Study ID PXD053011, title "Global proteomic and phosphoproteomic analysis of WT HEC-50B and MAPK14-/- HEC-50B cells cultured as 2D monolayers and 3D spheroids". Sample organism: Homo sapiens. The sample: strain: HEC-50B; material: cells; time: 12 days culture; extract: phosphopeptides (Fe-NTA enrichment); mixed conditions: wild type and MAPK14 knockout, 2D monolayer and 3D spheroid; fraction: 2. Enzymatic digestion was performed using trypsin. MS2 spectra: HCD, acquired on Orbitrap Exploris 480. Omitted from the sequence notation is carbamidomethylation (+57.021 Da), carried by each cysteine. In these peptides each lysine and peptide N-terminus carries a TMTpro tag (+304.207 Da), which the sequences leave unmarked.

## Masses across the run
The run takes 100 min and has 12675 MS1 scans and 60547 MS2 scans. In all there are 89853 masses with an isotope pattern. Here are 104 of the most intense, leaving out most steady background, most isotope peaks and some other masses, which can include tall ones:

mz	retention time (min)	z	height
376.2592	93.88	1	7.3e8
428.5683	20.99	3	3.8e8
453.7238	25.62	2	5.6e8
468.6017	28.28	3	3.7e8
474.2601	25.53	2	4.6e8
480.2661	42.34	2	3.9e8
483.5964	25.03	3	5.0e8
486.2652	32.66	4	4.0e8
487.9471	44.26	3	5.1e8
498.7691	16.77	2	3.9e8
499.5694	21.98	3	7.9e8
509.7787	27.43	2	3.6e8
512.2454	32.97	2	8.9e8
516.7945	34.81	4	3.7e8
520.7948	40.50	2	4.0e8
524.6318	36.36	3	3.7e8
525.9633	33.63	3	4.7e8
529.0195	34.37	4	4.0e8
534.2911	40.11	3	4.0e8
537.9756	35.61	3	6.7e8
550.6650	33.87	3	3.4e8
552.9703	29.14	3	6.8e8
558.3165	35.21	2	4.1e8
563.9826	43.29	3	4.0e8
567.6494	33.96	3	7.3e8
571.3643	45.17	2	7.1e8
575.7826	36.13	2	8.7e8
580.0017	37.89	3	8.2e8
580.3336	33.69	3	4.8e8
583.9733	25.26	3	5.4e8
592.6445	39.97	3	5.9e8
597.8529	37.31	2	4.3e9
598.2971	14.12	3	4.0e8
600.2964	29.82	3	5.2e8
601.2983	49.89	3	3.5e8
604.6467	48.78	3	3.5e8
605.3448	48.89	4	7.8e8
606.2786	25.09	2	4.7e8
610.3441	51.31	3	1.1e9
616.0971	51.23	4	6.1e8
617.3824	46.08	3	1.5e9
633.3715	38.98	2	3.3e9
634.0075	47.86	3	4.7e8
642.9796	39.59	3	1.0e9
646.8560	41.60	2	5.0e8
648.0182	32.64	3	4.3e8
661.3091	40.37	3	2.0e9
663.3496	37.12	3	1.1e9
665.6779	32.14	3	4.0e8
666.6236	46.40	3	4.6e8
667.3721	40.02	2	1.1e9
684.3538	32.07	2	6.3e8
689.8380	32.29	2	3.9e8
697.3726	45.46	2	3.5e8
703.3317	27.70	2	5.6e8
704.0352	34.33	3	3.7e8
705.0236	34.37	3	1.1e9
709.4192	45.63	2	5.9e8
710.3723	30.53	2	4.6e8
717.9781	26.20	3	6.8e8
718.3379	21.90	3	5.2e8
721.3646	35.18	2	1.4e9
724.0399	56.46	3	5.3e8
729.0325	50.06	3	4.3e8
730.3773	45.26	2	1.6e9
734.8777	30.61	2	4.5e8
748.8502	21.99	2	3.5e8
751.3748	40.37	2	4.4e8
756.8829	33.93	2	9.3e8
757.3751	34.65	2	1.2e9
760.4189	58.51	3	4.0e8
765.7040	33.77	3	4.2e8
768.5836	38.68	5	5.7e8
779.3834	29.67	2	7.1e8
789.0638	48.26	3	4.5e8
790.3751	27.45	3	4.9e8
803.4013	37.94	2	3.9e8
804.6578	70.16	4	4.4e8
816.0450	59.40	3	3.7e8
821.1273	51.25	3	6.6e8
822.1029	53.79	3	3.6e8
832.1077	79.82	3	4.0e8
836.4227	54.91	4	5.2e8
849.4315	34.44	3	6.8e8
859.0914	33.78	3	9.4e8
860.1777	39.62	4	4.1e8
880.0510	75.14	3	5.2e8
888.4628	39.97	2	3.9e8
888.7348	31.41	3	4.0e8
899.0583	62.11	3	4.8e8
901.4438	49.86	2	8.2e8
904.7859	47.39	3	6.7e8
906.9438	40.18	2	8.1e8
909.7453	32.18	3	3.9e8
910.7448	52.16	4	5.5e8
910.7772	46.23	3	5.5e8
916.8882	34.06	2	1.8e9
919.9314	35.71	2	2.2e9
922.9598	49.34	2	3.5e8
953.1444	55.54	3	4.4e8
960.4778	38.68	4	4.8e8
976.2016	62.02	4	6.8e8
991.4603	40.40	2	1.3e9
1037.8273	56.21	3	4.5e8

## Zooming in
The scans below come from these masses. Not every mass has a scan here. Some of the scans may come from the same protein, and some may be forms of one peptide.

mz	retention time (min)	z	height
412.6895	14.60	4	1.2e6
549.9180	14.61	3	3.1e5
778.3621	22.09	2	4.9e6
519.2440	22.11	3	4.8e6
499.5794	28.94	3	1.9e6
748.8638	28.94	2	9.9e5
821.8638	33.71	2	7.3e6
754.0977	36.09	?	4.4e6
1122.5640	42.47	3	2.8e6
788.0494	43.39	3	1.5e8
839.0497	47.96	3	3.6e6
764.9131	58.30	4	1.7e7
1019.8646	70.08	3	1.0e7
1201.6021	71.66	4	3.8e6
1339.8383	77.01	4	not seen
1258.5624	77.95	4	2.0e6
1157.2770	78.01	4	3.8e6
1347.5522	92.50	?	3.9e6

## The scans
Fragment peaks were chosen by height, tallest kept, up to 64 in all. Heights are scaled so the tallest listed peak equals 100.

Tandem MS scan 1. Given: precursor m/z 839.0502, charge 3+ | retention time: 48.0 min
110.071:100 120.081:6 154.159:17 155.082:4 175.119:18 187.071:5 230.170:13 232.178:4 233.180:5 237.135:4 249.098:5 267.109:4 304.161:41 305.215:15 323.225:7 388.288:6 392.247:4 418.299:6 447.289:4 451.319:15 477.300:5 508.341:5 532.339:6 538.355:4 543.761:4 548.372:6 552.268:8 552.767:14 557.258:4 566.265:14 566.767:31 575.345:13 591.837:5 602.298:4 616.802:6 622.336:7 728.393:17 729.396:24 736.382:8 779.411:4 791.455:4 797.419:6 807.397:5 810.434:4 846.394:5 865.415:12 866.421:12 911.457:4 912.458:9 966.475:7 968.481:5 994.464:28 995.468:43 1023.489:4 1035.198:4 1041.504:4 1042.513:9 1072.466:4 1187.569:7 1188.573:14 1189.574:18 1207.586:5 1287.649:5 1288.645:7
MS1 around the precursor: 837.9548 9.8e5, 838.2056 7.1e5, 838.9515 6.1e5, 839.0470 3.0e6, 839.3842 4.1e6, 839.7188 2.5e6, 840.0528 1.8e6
What each peak is: y1 +R 175.119 | y2 +E 304.161 | y6 728.393 | b1 +S 392.247 | b3 +TE 622.336 | b5 +GG 736.382 | b6 +E 865.415 | b7 +E 994.464 | b8^2 +H 566.265 | y7-H3PO4 797.419 | y8-H3PO4 911.457 | y10-H3PO4 1187.569 | b8-H2O^2 557.258 | a7 966.475 | immonium H 110.071 | immonium F 120.081 | tag ion 305.215 | b6 isotope 866.421
Proposed peptides: {"STEGGEEHVFENS[+79.9663]PVLDER": 0.99}

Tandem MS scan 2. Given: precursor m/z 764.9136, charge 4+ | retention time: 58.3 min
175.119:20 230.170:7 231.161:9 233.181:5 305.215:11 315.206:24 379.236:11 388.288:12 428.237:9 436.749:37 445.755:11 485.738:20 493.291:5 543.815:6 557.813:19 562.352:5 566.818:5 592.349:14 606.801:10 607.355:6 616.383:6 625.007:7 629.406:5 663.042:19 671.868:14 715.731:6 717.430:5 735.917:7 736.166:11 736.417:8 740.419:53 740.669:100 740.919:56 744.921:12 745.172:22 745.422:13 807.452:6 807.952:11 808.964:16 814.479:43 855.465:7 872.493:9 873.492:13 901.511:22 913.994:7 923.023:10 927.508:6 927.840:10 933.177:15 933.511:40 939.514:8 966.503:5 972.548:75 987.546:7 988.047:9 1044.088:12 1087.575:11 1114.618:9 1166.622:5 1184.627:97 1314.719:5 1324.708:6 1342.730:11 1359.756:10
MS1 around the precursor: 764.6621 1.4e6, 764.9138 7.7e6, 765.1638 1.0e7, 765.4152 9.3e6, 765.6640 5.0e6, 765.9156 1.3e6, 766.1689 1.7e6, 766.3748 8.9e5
What each peak is: y1 +R 175.119 | y5 616.383 | y6 +T 717.430 | y7 +P 814.479 | y8 +S 901.511 | y9 +A 972.548 | y10 +D 1087.575 | y11 +P 1184.627 | y12^2 +K 808.964 | y13^2 +E 873.492 | y14^2 +V 923.023 | y15^2 +E 987.546 | y16^2 +L 1044.088 | b1^2 +R 231.161 | b5^2 485.738 | b7^2 +LE 606.801 | b10^3 +VEK 625.007 | y11-H2O 1166.622 | b3-H3PO4 629.406 | b3-H3PO4^2 315.206 | b4-H3PO4^2 379.236 | b5-H3PO4 872.493 | b5-H3PO4^2 436.749 | b6-H3PO4^2 493.291 | b7-H3PO4 1114.618 | b7-H3PO4^2 557.813 | b9-H3PO4 1342.730 | b9-H3PO4^2 671.868 | parent-H3PO4^4 740.419 | internal EK 562.352 | tag ion 305.215 | parent-H3PO4^4 isotope 740.669 | parent-H3PO4^4 2nd isotope 740.919 | y15^2 isotope 988.047
Proposed peptides: {"RVS[+79.9663]QDLEVEKPDASPTSLQLR": 0.99}

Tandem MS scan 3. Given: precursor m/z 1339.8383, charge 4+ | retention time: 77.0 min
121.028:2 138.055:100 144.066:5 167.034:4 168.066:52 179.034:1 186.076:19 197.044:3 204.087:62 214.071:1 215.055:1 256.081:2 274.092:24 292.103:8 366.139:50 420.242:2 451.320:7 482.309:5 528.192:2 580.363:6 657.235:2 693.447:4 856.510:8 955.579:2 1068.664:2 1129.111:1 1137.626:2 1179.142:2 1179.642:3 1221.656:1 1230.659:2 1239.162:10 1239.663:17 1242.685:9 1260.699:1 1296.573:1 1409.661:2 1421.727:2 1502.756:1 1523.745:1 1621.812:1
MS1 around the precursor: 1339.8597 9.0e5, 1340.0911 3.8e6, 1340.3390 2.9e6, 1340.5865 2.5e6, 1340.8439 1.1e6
What each peak is: y1 +K 451.320 | y2 +E 580.363 | y3 +L 693.447 | y4 +Y 856.510 | y5 +V 955.579 | y6 +L 1068.664 | b1 +D 420.242 | oxonium HexNAc fragment 138.055 | oxonium HexNAc fragment 144.066 | oxonium HexNAc-2H2O 168.066 | oxonium HexNAc-H2O 186.076 | oxonium HexNAc 204.087 | oxonium NeuAc-H2O 274.092 | oxonium NeuAc 292.103 | oxonium HexHexNAc 366.139 | oxonium Hex2HexNAc 528.192 | oxonium HexHexNAcNeuAc 657.235 | Y0^2 1137.626 | Y1^2 1239.162 | Y3^2 1421.727 | Y4^2 1502.756 | Y1^2 isotope 1239.663
Proposed peptides: {"DNATEEEILVYLEK carrying about 3082 Da of N-glycan of unsettled composition": 0.90}

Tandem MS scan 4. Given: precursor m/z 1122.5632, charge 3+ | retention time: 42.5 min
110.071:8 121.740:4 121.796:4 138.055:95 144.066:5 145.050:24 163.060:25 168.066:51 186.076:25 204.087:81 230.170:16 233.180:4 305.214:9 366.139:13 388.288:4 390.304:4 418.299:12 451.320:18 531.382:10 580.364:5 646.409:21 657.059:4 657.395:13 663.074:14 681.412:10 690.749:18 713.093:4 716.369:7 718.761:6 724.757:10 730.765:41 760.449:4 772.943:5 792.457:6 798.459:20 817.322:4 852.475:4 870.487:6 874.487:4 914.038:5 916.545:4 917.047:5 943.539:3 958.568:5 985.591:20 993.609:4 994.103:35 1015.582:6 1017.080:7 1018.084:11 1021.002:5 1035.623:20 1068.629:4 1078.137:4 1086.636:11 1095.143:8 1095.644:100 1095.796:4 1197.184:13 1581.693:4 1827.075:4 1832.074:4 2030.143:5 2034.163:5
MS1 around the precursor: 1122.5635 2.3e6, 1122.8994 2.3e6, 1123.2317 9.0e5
What each peak is: y1 +K 451.320 | y2 +E 580.364 | y3 +T 681.412 | b1 +L 418.299 | b2 +I 531.382 | b3 +D 646.409 | b4 +N 760.449 | b5 +N 874.487 | a1 390.304 | oxonium HexNAc fragment 138.055 | oxonium HexNAc fragment 144.066 | oxonium HexNAc-2H2O 168.066 | oxonium HexNAc-H2O 186.076 | oxonium HexNAc 204.087 | oxonium HexHexNAc 366.139 | Y0^3 663.074 | Y1^3 730.765 | Y2^3 798.459 | Y3^3 852.475 | Y0^2 994.103 | Y1^2 1095.644 | Y2^2 1197.184 | tag ion 305.214
Proposed peptides: {"LIDNN[+1378.4757]KTEK": 0.90}

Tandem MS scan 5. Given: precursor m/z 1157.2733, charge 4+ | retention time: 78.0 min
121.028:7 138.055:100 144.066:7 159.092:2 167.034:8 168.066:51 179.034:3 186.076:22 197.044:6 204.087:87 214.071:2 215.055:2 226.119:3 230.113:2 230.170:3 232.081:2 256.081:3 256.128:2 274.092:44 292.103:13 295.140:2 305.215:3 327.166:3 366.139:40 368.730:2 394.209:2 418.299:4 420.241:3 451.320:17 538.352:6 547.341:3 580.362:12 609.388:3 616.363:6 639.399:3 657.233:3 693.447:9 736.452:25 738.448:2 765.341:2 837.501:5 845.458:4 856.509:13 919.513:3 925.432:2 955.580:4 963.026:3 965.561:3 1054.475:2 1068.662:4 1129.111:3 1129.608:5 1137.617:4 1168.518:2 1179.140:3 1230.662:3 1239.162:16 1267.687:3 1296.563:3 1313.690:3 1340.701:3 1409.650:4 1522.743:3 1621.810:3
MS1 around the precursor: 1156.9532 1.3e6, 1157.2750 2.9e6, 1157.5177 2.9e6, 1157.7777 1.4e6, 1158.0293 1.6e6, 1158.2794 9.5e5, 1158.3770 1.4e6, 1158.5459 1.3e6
What each peak is: y1 +K 451.320 | y2 +E 580.362 | y3 +L 693.447 | y4 +Y 856.509 | y5 +V 955.580 | y6 +L 1068.662 | b1 +D 420.241 | oxonium HexNAc fragment 138.055 | oxonium HexNAc fragment 144.066 | oxonium HexNAc-2H2O 168.066 | oxonium HexNAc-H2O 186.076 | oxonium HexNAc 204.087 | oxonium NeuAc-H2O 274.092 | oxonium NeuAc 292.103 | oxonium HexHexNAc 366.139 | oxonium HexHexNAcNeuAc 657.233 | Y0^2 1137.617 | Y1^2 1239.162 | Y2^2 1340.701 | tag ion 305.215
Proposed peptides: {"DNATEEEILVYLEK with an N-glycan of about 2352 Da, composition not settled": 0.90}

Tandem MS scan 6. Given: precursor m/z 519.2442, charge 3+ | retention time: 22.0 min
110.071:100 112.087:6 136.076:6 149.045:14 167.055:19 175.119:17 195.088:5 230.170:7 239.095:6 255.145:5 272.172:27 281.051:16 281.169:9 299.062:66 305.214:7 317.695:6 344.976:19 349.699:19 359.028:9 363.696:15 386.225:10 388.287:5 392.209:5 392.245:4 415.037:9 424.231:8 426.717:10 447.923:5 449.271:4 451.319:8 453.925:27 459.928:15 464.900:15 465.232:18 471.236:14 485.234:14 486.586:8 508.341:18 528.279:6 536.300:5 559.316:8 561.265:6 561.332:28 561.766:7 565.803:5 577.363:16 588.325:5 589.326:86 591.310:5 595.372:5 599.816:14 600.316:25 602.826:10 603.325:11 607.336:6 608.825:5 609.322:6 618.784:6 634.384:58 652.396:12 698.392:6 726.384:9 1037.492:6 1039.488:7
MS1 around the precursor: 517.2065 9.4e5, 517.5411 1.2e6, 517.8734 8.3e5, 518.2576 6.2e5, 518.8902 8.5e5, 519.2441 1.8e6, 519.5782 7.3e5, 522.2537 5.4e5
What each peak is: y1 +K 451.319 | y2 +G 508.341 | b1 +S 392.245 | b2 +G 449.271 | y3-H3PO4 577.363 | y4-H3PO4 634.384 | y4-H3PO4^2 317.695 | y5-H3PO4^2 386.225 | b4-H3PO4 589.326 | b5-H3PO4 726.384 | b5-H3PO4^2 363.696 | b6-H3PO4^2 392.209 | parent-H3PO4^3 486.586 | immonium H 110.071 | tag ion 305.214
Proposed peptides: {"SGS[+79.9663]AHGS[+79.9663]GK": 0.99}

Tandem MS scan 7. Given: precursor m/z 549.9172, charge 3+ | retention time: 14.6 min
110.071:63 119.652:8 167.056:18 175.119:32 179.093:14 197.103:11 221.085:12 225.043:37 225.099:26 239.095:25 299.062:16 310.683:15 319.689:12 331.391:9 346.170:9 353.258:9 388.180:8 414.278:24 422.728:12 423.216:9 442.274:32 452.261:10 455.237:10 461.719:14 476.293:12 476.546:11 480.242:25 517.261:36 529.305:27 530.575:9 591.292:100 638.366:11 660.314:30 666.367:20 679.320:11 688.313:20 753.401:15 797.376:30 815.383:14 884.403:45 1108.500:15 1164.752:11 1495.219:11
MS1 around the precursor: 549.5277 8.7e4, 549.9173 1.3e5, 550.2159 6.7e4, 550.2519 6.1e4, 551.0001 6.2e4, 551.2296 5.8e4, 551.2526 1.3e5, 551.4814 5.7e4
What each peak is: y1 +R 175.119 | y5 591.292 | b1 +H 442.274 | b2 +S 529.305 | b3 +H 666.367 | b4 +S 753.401 | y3-NH3 346.170 | y6-H3PO4 660.314 | y7-H3PO4 797.376 | y8-H3PO4 884.403 | y10-H3PO4 1108.500 | b6-H3PO4^2 480.242 | a1 414.278 | a3 638.366 | parent-H3PO4^3 517.261 | internal SH-CO 197.103 | internal SH 225.099 | immonium H 110.071
Proposed peptides: {"HSHSHS[+79.9663]PMSTR": 0.99}

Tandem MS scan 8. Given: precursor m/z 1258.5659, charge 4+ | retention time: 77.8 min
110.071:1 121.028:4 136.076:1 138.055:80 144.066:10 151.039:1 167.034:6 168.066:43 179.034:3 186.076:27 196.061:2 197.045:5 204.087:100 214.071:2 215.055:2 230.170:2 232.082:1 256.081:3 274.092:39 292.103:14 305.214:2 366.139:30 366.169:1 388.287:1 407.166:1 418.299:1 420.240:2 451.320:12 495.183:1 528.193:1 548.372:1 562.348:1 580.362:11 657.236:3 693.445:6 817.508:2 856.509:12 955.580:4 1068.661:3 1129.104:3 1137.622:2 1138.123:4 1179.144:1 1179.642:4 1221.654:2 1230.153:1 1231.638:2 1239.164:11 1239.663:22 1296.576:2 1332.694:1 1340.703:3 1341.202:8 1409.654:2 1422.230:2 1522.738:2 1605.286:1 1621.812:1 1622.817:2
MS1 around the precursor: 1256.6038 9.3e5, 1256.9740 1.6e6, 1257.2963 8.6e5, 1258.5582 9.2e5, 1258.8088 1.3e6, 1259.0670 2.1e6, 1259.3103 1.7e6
What each peak is: y1 +K 451.320 | y2 +E 580.362 | y3 +L 693.445 | y4 +Y 856.509 | y5 +V 955.580 | y6 +L 1068.661 | b1 +D 420.240 | y2-H2O 562.348 | oxonium HexNAc fragment 138.055 | oxonium HexNAc fragment 144.066 | oxonium HexNAc-2H2O 168.066 | oxonium HexNAc-H2O 186.076 | oxonium HexNAc 204.087 | oxonium NeuAc-H2O 274.092 | oxonium NeuAc 292.103 | oxonium HexHexNAc 366.139 | oxonium Hex2HexNAc 528.193 | oxonium HexHexNAcNeuAc 657.236 | Y0^2 1137.622 | Y1^2 1239.164 | Y2^2 1340.703 | immonium Y 136.076 | tag ion 305.214 | Y0^2 isotope 1138.123 | Y1^2 isotope 1239.663 | Y2^2 isotope 1341.202
Proposed peptides: {"DNATEEEILVYLEK carrying about 2757 Da of N-glycan of unsettled composition": 0.90}

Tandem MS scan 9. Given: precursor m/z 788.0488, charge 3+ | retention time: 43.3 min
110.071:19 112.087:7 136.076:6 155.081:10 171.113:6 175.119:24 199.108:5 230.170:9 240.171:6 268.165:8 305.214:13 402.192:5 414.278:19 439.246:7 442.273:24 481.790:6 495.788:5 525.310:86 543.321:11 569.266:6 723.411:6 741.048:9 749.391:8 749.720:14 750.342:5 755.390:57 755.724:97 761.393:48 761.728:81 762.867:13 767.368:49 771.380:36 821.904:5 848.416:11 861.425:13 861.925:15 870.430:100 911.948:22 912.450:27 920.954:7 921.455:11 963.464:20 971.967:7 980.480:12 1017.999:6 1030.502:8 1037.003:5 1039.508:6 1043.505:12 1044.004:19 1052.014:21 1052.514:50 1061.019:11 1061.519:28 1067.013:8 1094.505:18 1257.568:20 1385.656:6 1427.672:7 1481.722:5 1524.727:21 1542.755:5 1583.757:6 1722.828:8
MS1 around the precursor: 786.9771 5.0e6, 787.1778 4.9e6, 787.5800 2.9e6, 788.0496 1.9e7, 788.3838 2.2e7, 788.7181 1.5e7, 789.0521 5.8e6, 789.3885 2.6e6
What each peak is: y1 +R 175.119 | y5 569.266 | y7 +PT 767.368 | y14^2 771.380 | y15^2 +T 821.904 | y16^2 +P 870.430 | b1 +H 442.273 | b17^2 1094.505 | y7-NH3 750.342 | y9-NH3 963.464 | y11-NH3 1257.568 | y13-NH3 1427.672 | y14-NH3 1524.727 | y14-NH3^2 762.867 | y16-NH3 1722.828 | y16-H2O^2 861.425 | y16-NH3^2 861.925 | y17-H3PO4^2 911.948 | b2-H3PO4 525.310 | b4-H3PO4 723.411 | b4-H2O^2 402.192 | b6-H3PO4^2 439.246 | b7-H3PO4^2 495.788 | a1 414.278 | parent-H3PO4^3 755.390 | internal PG 155.081 | internal GI 171.113 | internal PT 199.108 | internal PGI 268.165 | immonium H 110.071 | immonium R-NH3 112.087 | immonium Y 136.076 | tag ion 305.214 | parent-H3PO4^3 isotope 755.724 | y17-H3PO4^2 isotope 912.450
Proposed peptides: {"HT[+79.9663]PTPGIYMGRPTYGSSR": 0.65, "HTPT[+79.9663]PGIYMGRPTYGSSR": 0.30}
Same sequence; the site is what is uncertain.

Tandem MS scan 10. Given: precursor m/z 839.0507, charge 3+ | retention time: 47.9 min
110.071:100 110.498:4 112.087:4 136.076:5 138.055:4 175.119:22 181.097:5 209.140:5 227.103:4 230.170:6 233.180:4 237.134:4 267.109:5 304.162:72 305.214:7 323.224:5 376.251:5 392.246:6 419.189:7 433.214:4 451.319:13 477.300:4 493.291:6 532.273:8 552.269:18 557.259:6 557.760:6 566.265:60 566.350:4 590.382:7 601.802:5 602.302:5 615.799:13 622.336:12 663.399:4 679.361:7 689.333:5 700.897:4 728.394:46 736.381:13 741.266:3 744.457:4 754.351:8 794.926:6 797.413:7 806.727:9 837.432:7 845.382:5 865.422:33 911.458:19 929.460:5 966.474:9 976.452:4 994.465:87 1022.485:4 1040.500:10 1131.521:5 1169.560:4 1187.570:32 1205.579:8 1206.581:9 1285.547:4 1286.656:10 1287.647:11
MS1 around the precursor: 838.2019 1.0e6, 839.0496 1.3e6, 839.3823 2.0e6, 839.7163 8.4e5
The same precursor as scan 1 and at about the same time. The peaks in common include scan 1's b3, b5, b6, b7, b8^2, y1, y2 and y6.
What each peak is: y1 +R 175.119 | y2 +E 304.162 | y3 +D 419.189 | y4 +L 532.273 | y6 +PV 728.394 | y10 1285.547 | b1 +S 392.246 | b2 +T 493.291 | b3 +E 622.336 | b4 +G 679.361 | b5 +G 736.381 | b6 +E 865.422 | b7 +E 994.465 | b8 +H 1131.521 | b8^2 566.265 | b9^2 +V 615.799 | b10^2 +F 689.333 | y7-H3PO4 797.413 | y8-H3PO4 911.458 | y9-H3PO4 1040.500 | y10-H3PO4 1187.570 | b7-H2O 976.452 | b8-H2O^2 557.259 | b13-H3PO4^2 845.382 | a6 837.432 | a7 966.474 | internal HV-CO 209.140 | internal HV 237.134 | internal EH 267.109 | immonium H 110.071 | immonium R-NH3 112.087 | tag ion 305.214 | b8-H2O^2 isotope 557.760
Proposed peptides: {"STEGGEEHVFENS[+79.9663]PVLDER": 0.99}

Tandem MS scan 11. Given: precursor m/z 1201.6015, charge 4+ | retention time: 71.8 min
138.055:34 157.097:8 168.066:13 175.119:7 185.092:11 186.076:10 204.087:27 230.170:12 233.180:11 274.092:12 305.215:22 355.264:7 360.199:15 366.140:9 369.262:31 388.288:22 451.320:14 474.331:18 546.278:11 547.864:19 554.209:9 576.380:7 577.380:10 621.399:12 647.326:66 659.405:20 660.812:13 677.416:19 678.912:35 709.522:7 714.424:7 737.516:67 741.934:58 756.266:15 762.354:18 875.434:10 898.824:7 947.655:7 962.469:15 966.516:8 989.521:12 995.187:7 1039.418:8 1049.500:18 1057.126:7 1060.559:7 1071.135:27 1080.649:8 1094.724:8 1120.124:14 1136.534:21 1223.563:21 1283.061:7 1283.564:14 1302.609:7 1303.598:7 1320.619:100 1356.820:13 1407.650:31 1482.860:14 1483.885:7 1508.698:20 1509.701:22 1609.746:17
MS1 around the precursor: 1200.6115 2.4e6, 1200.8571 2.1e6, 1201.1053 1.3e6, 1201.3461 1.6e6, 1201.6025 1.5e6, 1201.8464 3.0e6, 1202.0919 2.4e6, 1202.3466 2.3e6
What each peak is: y1 +R 175.119 | y4 +GAG 360.199 | y5 +W 546.278 | y6 +T 647.326 | y7 +D 762.354 | y8 +L 875.434 | y9 +S 962.469 | y10 +S 1049.500 | y11 +S 1136.534 | y12 +S 1223.563 | y13 +P 1320.619 | y13^2 660.812 | y14 +S 1407.650 | y15 +T 1508.698 | y16 +T 1609.746 | y25^2 1283.061 | b1 +K 737.516 | b1^2 369.262 | b3 +PL 947.655 | b3^2 474.331 | b4 +F 1094.724 | b4^2 547.864 | b5^2 +F 621.399 | b6 +D 1356.820 | b6^2 678.912 | b11^2 1120.124 | y13-H2O 1302.609 | y13-NH3 1303.598 | b8-H3PO4 1482.860 | b8-H3PO4^2 741.934 | b11-H3PO4^2 1071.135 | a1 709.522 | internal SP-CO 157.097 | internal SP 185.092 | internal PPEDD 554.209 | internal PEK 659.405 | tag ion 305.215 | y25^2 isotope 1283.564 | y15 isotope 1509.701
Proposed peptides: {"KPLFFDGS[+79.9663]PEKPPEDDSDSLTTSPSSSSLDTWGAGR": 0.90}

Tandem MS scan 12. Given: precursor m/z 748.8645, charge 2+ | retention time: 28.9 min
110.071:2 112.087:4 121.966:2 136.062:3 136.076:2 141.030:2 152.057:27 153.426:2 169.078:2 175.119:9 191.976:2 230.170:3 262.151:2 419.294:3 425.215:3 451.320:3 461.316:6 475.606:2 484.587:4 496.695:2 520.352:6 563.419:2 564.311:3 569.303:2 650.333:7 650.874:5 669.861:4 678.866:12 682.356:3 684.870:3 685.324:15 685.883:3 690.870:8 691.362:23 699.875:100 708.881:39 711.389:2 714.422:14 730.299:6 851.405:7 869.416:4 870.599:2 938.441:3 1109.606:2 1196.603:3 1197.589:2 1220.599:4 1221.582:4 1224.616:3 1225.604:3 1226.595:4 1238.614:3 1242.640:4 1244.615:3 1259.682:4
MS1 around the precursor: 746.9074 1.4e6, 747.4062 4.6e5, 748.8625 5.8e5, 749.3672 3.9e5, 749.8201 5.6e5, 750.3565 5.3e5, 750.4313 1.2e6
What each peak is: y1 +R 175.119 | y2 +S 262.151 | y3 +Y 425.215 | y5 +PY 685.324 | y7 +PS 869.416 | b1 +R 461.316 | y7-H2O 851.405 | y8-H3PO4 938.441 | b4-H3PO4 714.422 | b7-H3PO4^2 569.303 | parent-H3PO4^2 699.875 | immonium R-NH3 112.087 | immonium Y 136.076
Proposed peptides: {"RS[+79.9663]PSPYYSR": 0.85, "RSPS[+79.9663]PYYSR": 0.15}
Same sequence; the site is what is uncertain.

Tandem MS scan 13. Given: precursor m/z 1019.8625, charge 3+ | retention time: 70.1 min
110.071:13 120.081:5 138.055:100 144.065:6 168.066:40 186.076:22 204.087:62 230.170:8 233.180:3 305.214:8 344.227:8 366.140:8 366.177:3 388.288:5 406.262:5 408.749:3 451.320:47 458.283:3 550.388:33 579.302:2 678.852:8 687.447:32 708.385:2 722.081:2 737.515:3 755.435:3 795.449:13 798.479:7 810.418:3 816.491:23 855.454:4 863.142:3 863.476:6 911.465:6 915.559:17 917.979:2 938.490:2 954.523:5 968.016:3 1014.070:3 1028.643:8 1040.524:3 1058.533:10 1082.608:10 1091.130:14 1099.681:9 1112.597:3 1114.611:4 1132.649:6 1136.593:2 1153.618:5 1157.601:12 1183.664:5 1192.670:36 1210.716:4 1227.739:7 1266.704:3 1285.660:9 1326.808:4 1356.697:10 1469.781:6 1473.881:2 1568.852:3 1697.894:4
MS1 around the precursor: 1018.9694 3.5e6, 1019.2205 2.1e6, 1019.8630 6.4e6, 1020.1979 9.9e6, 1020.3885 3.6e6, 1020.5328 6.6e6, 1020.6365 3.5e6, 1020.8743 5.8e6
What each peak is: y1 +K 451.320 | y2 +V 550.388 | y3 +H 687.447 | y3^2 344.227 | y4 +E 816.491 | y4^2 408.749 | y5 +V 915.559 | y5^2 458.283 | y6 +L 1028.643 | y7 +A 1099.681 | y8 +Q 1227.739 | y9 +V 1326.808 | y10 +F 1473.881 | b1 +T 406.262 | b4 +NST 708.385 | b5 +F 855.454 | b6 +V 954.523 | b8 +QA 1153.618 | b9 +L 1266.704 | y4-H2O 798.479 | y8-NH3 1210.716 | b8-NH3 1136.593 | oxonium HexNAc fragment 138.055 | oxonium HexNAc fragment 144.065 | oxonium HexNAc-2H2O 168.066 | oxonium HexNAc-H2O 186.076 | oxonium HexNAc 204.087 | oxonium HexHexNAc 366.140 | Y1^3 795.449 | Y2^3 863.142 | Y0^2 1091.130 | Y1^2 1192.670 | internal VEH 366.177 | immonium H 110.071 | immonium F 120.081 | tag ion 305.214 | Y2^3 isotope 863.476
Proposed peptides: {"TNSTFVQALVEHVK carrying about 876 Da of N-glycan of unsettled composition": 0.90}

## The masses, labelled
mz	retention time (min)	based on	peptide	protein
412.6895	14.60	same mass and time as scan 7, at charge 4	HSHSHS[+79.9663]PMSTR	TRA2B
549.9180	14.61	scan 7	HSHSHS[+79.9663]PMSTR	TRA2B
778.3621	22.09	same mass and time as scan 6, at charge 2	SGS[+79.9663]AHGS[+79.9663]GK	TRA2B
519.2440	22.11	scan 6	SGS[+79.9663]AHGS[+79.9663]GK	TRA2B
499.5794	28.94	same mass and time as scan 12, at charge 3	RS[+79.9663]PSPYYSR (site uncertain)	TRA2B (or a close relative)
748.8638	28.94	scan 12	RS[+79.9663]PSPYYSR (site uncertain)	TRA2B (or a close relative)
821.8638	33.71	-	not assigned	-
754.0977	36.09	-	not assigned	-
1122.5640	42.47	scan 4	LIDNN[+1378.4757]KTEK	PSAP
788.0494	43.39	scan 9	HT[+79.9663]PTPGIYMGRPTYGSSR (site uncertain)	TRA2B
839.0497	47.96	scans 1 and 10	STEGGEEHVFENS[+79.9663]PVLDER	SASH1
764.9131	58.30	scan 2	RVS[+79.9663]QDLEVEKPDASPTSLQLR	SASH1
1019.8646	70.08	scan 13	TNSTFVQALVEHVK, glycosylated (about 876 Da of glycan, composition uncertain)	PSAP
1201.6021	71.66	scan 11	KPLFFDGS[+79.9663]PEKPPEDDSDSLTTSPSSSSLDTWGAGR	SASH1
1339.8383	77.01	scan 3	DNATEEEILVYLEK plus an N-glycan near 3082 Da; its composition is open	PSAP
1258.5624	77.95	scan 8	DNATEEEILVYLEK with an N-glycan of about 2757 Da, composition not settled	PSAP
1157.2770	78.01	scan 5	DNATEEEILVYLEK, glycosylated (about 2352 Da of glycan, composition uncertain)	PSAP
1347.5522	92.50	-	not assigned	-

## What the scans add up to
- Scans 1, 2, 10 and 11: 3 peptides of SAM and SH3 domain-containing protein 1 (SASH1, O94885). These scans cover residues 88-108, 285-303 and 313-348 of its 1247 residues.
- Scans 3, 4, 5, 8 and 13: 3 peptides of Prosaposin (PSAP, P07602). These scans cover residues 79-92, 214-227 and 328-336 of its 524 residues.
- Scans 6, 7, 9 and 12: 4 peptides of Transformer-2 protein homolog beta (TRA2B, P62995). These scans cover residues 20-28, 94-104, 200-217 and 263-271 of its 288 residues. 1 of the peptides could also come from a close relative.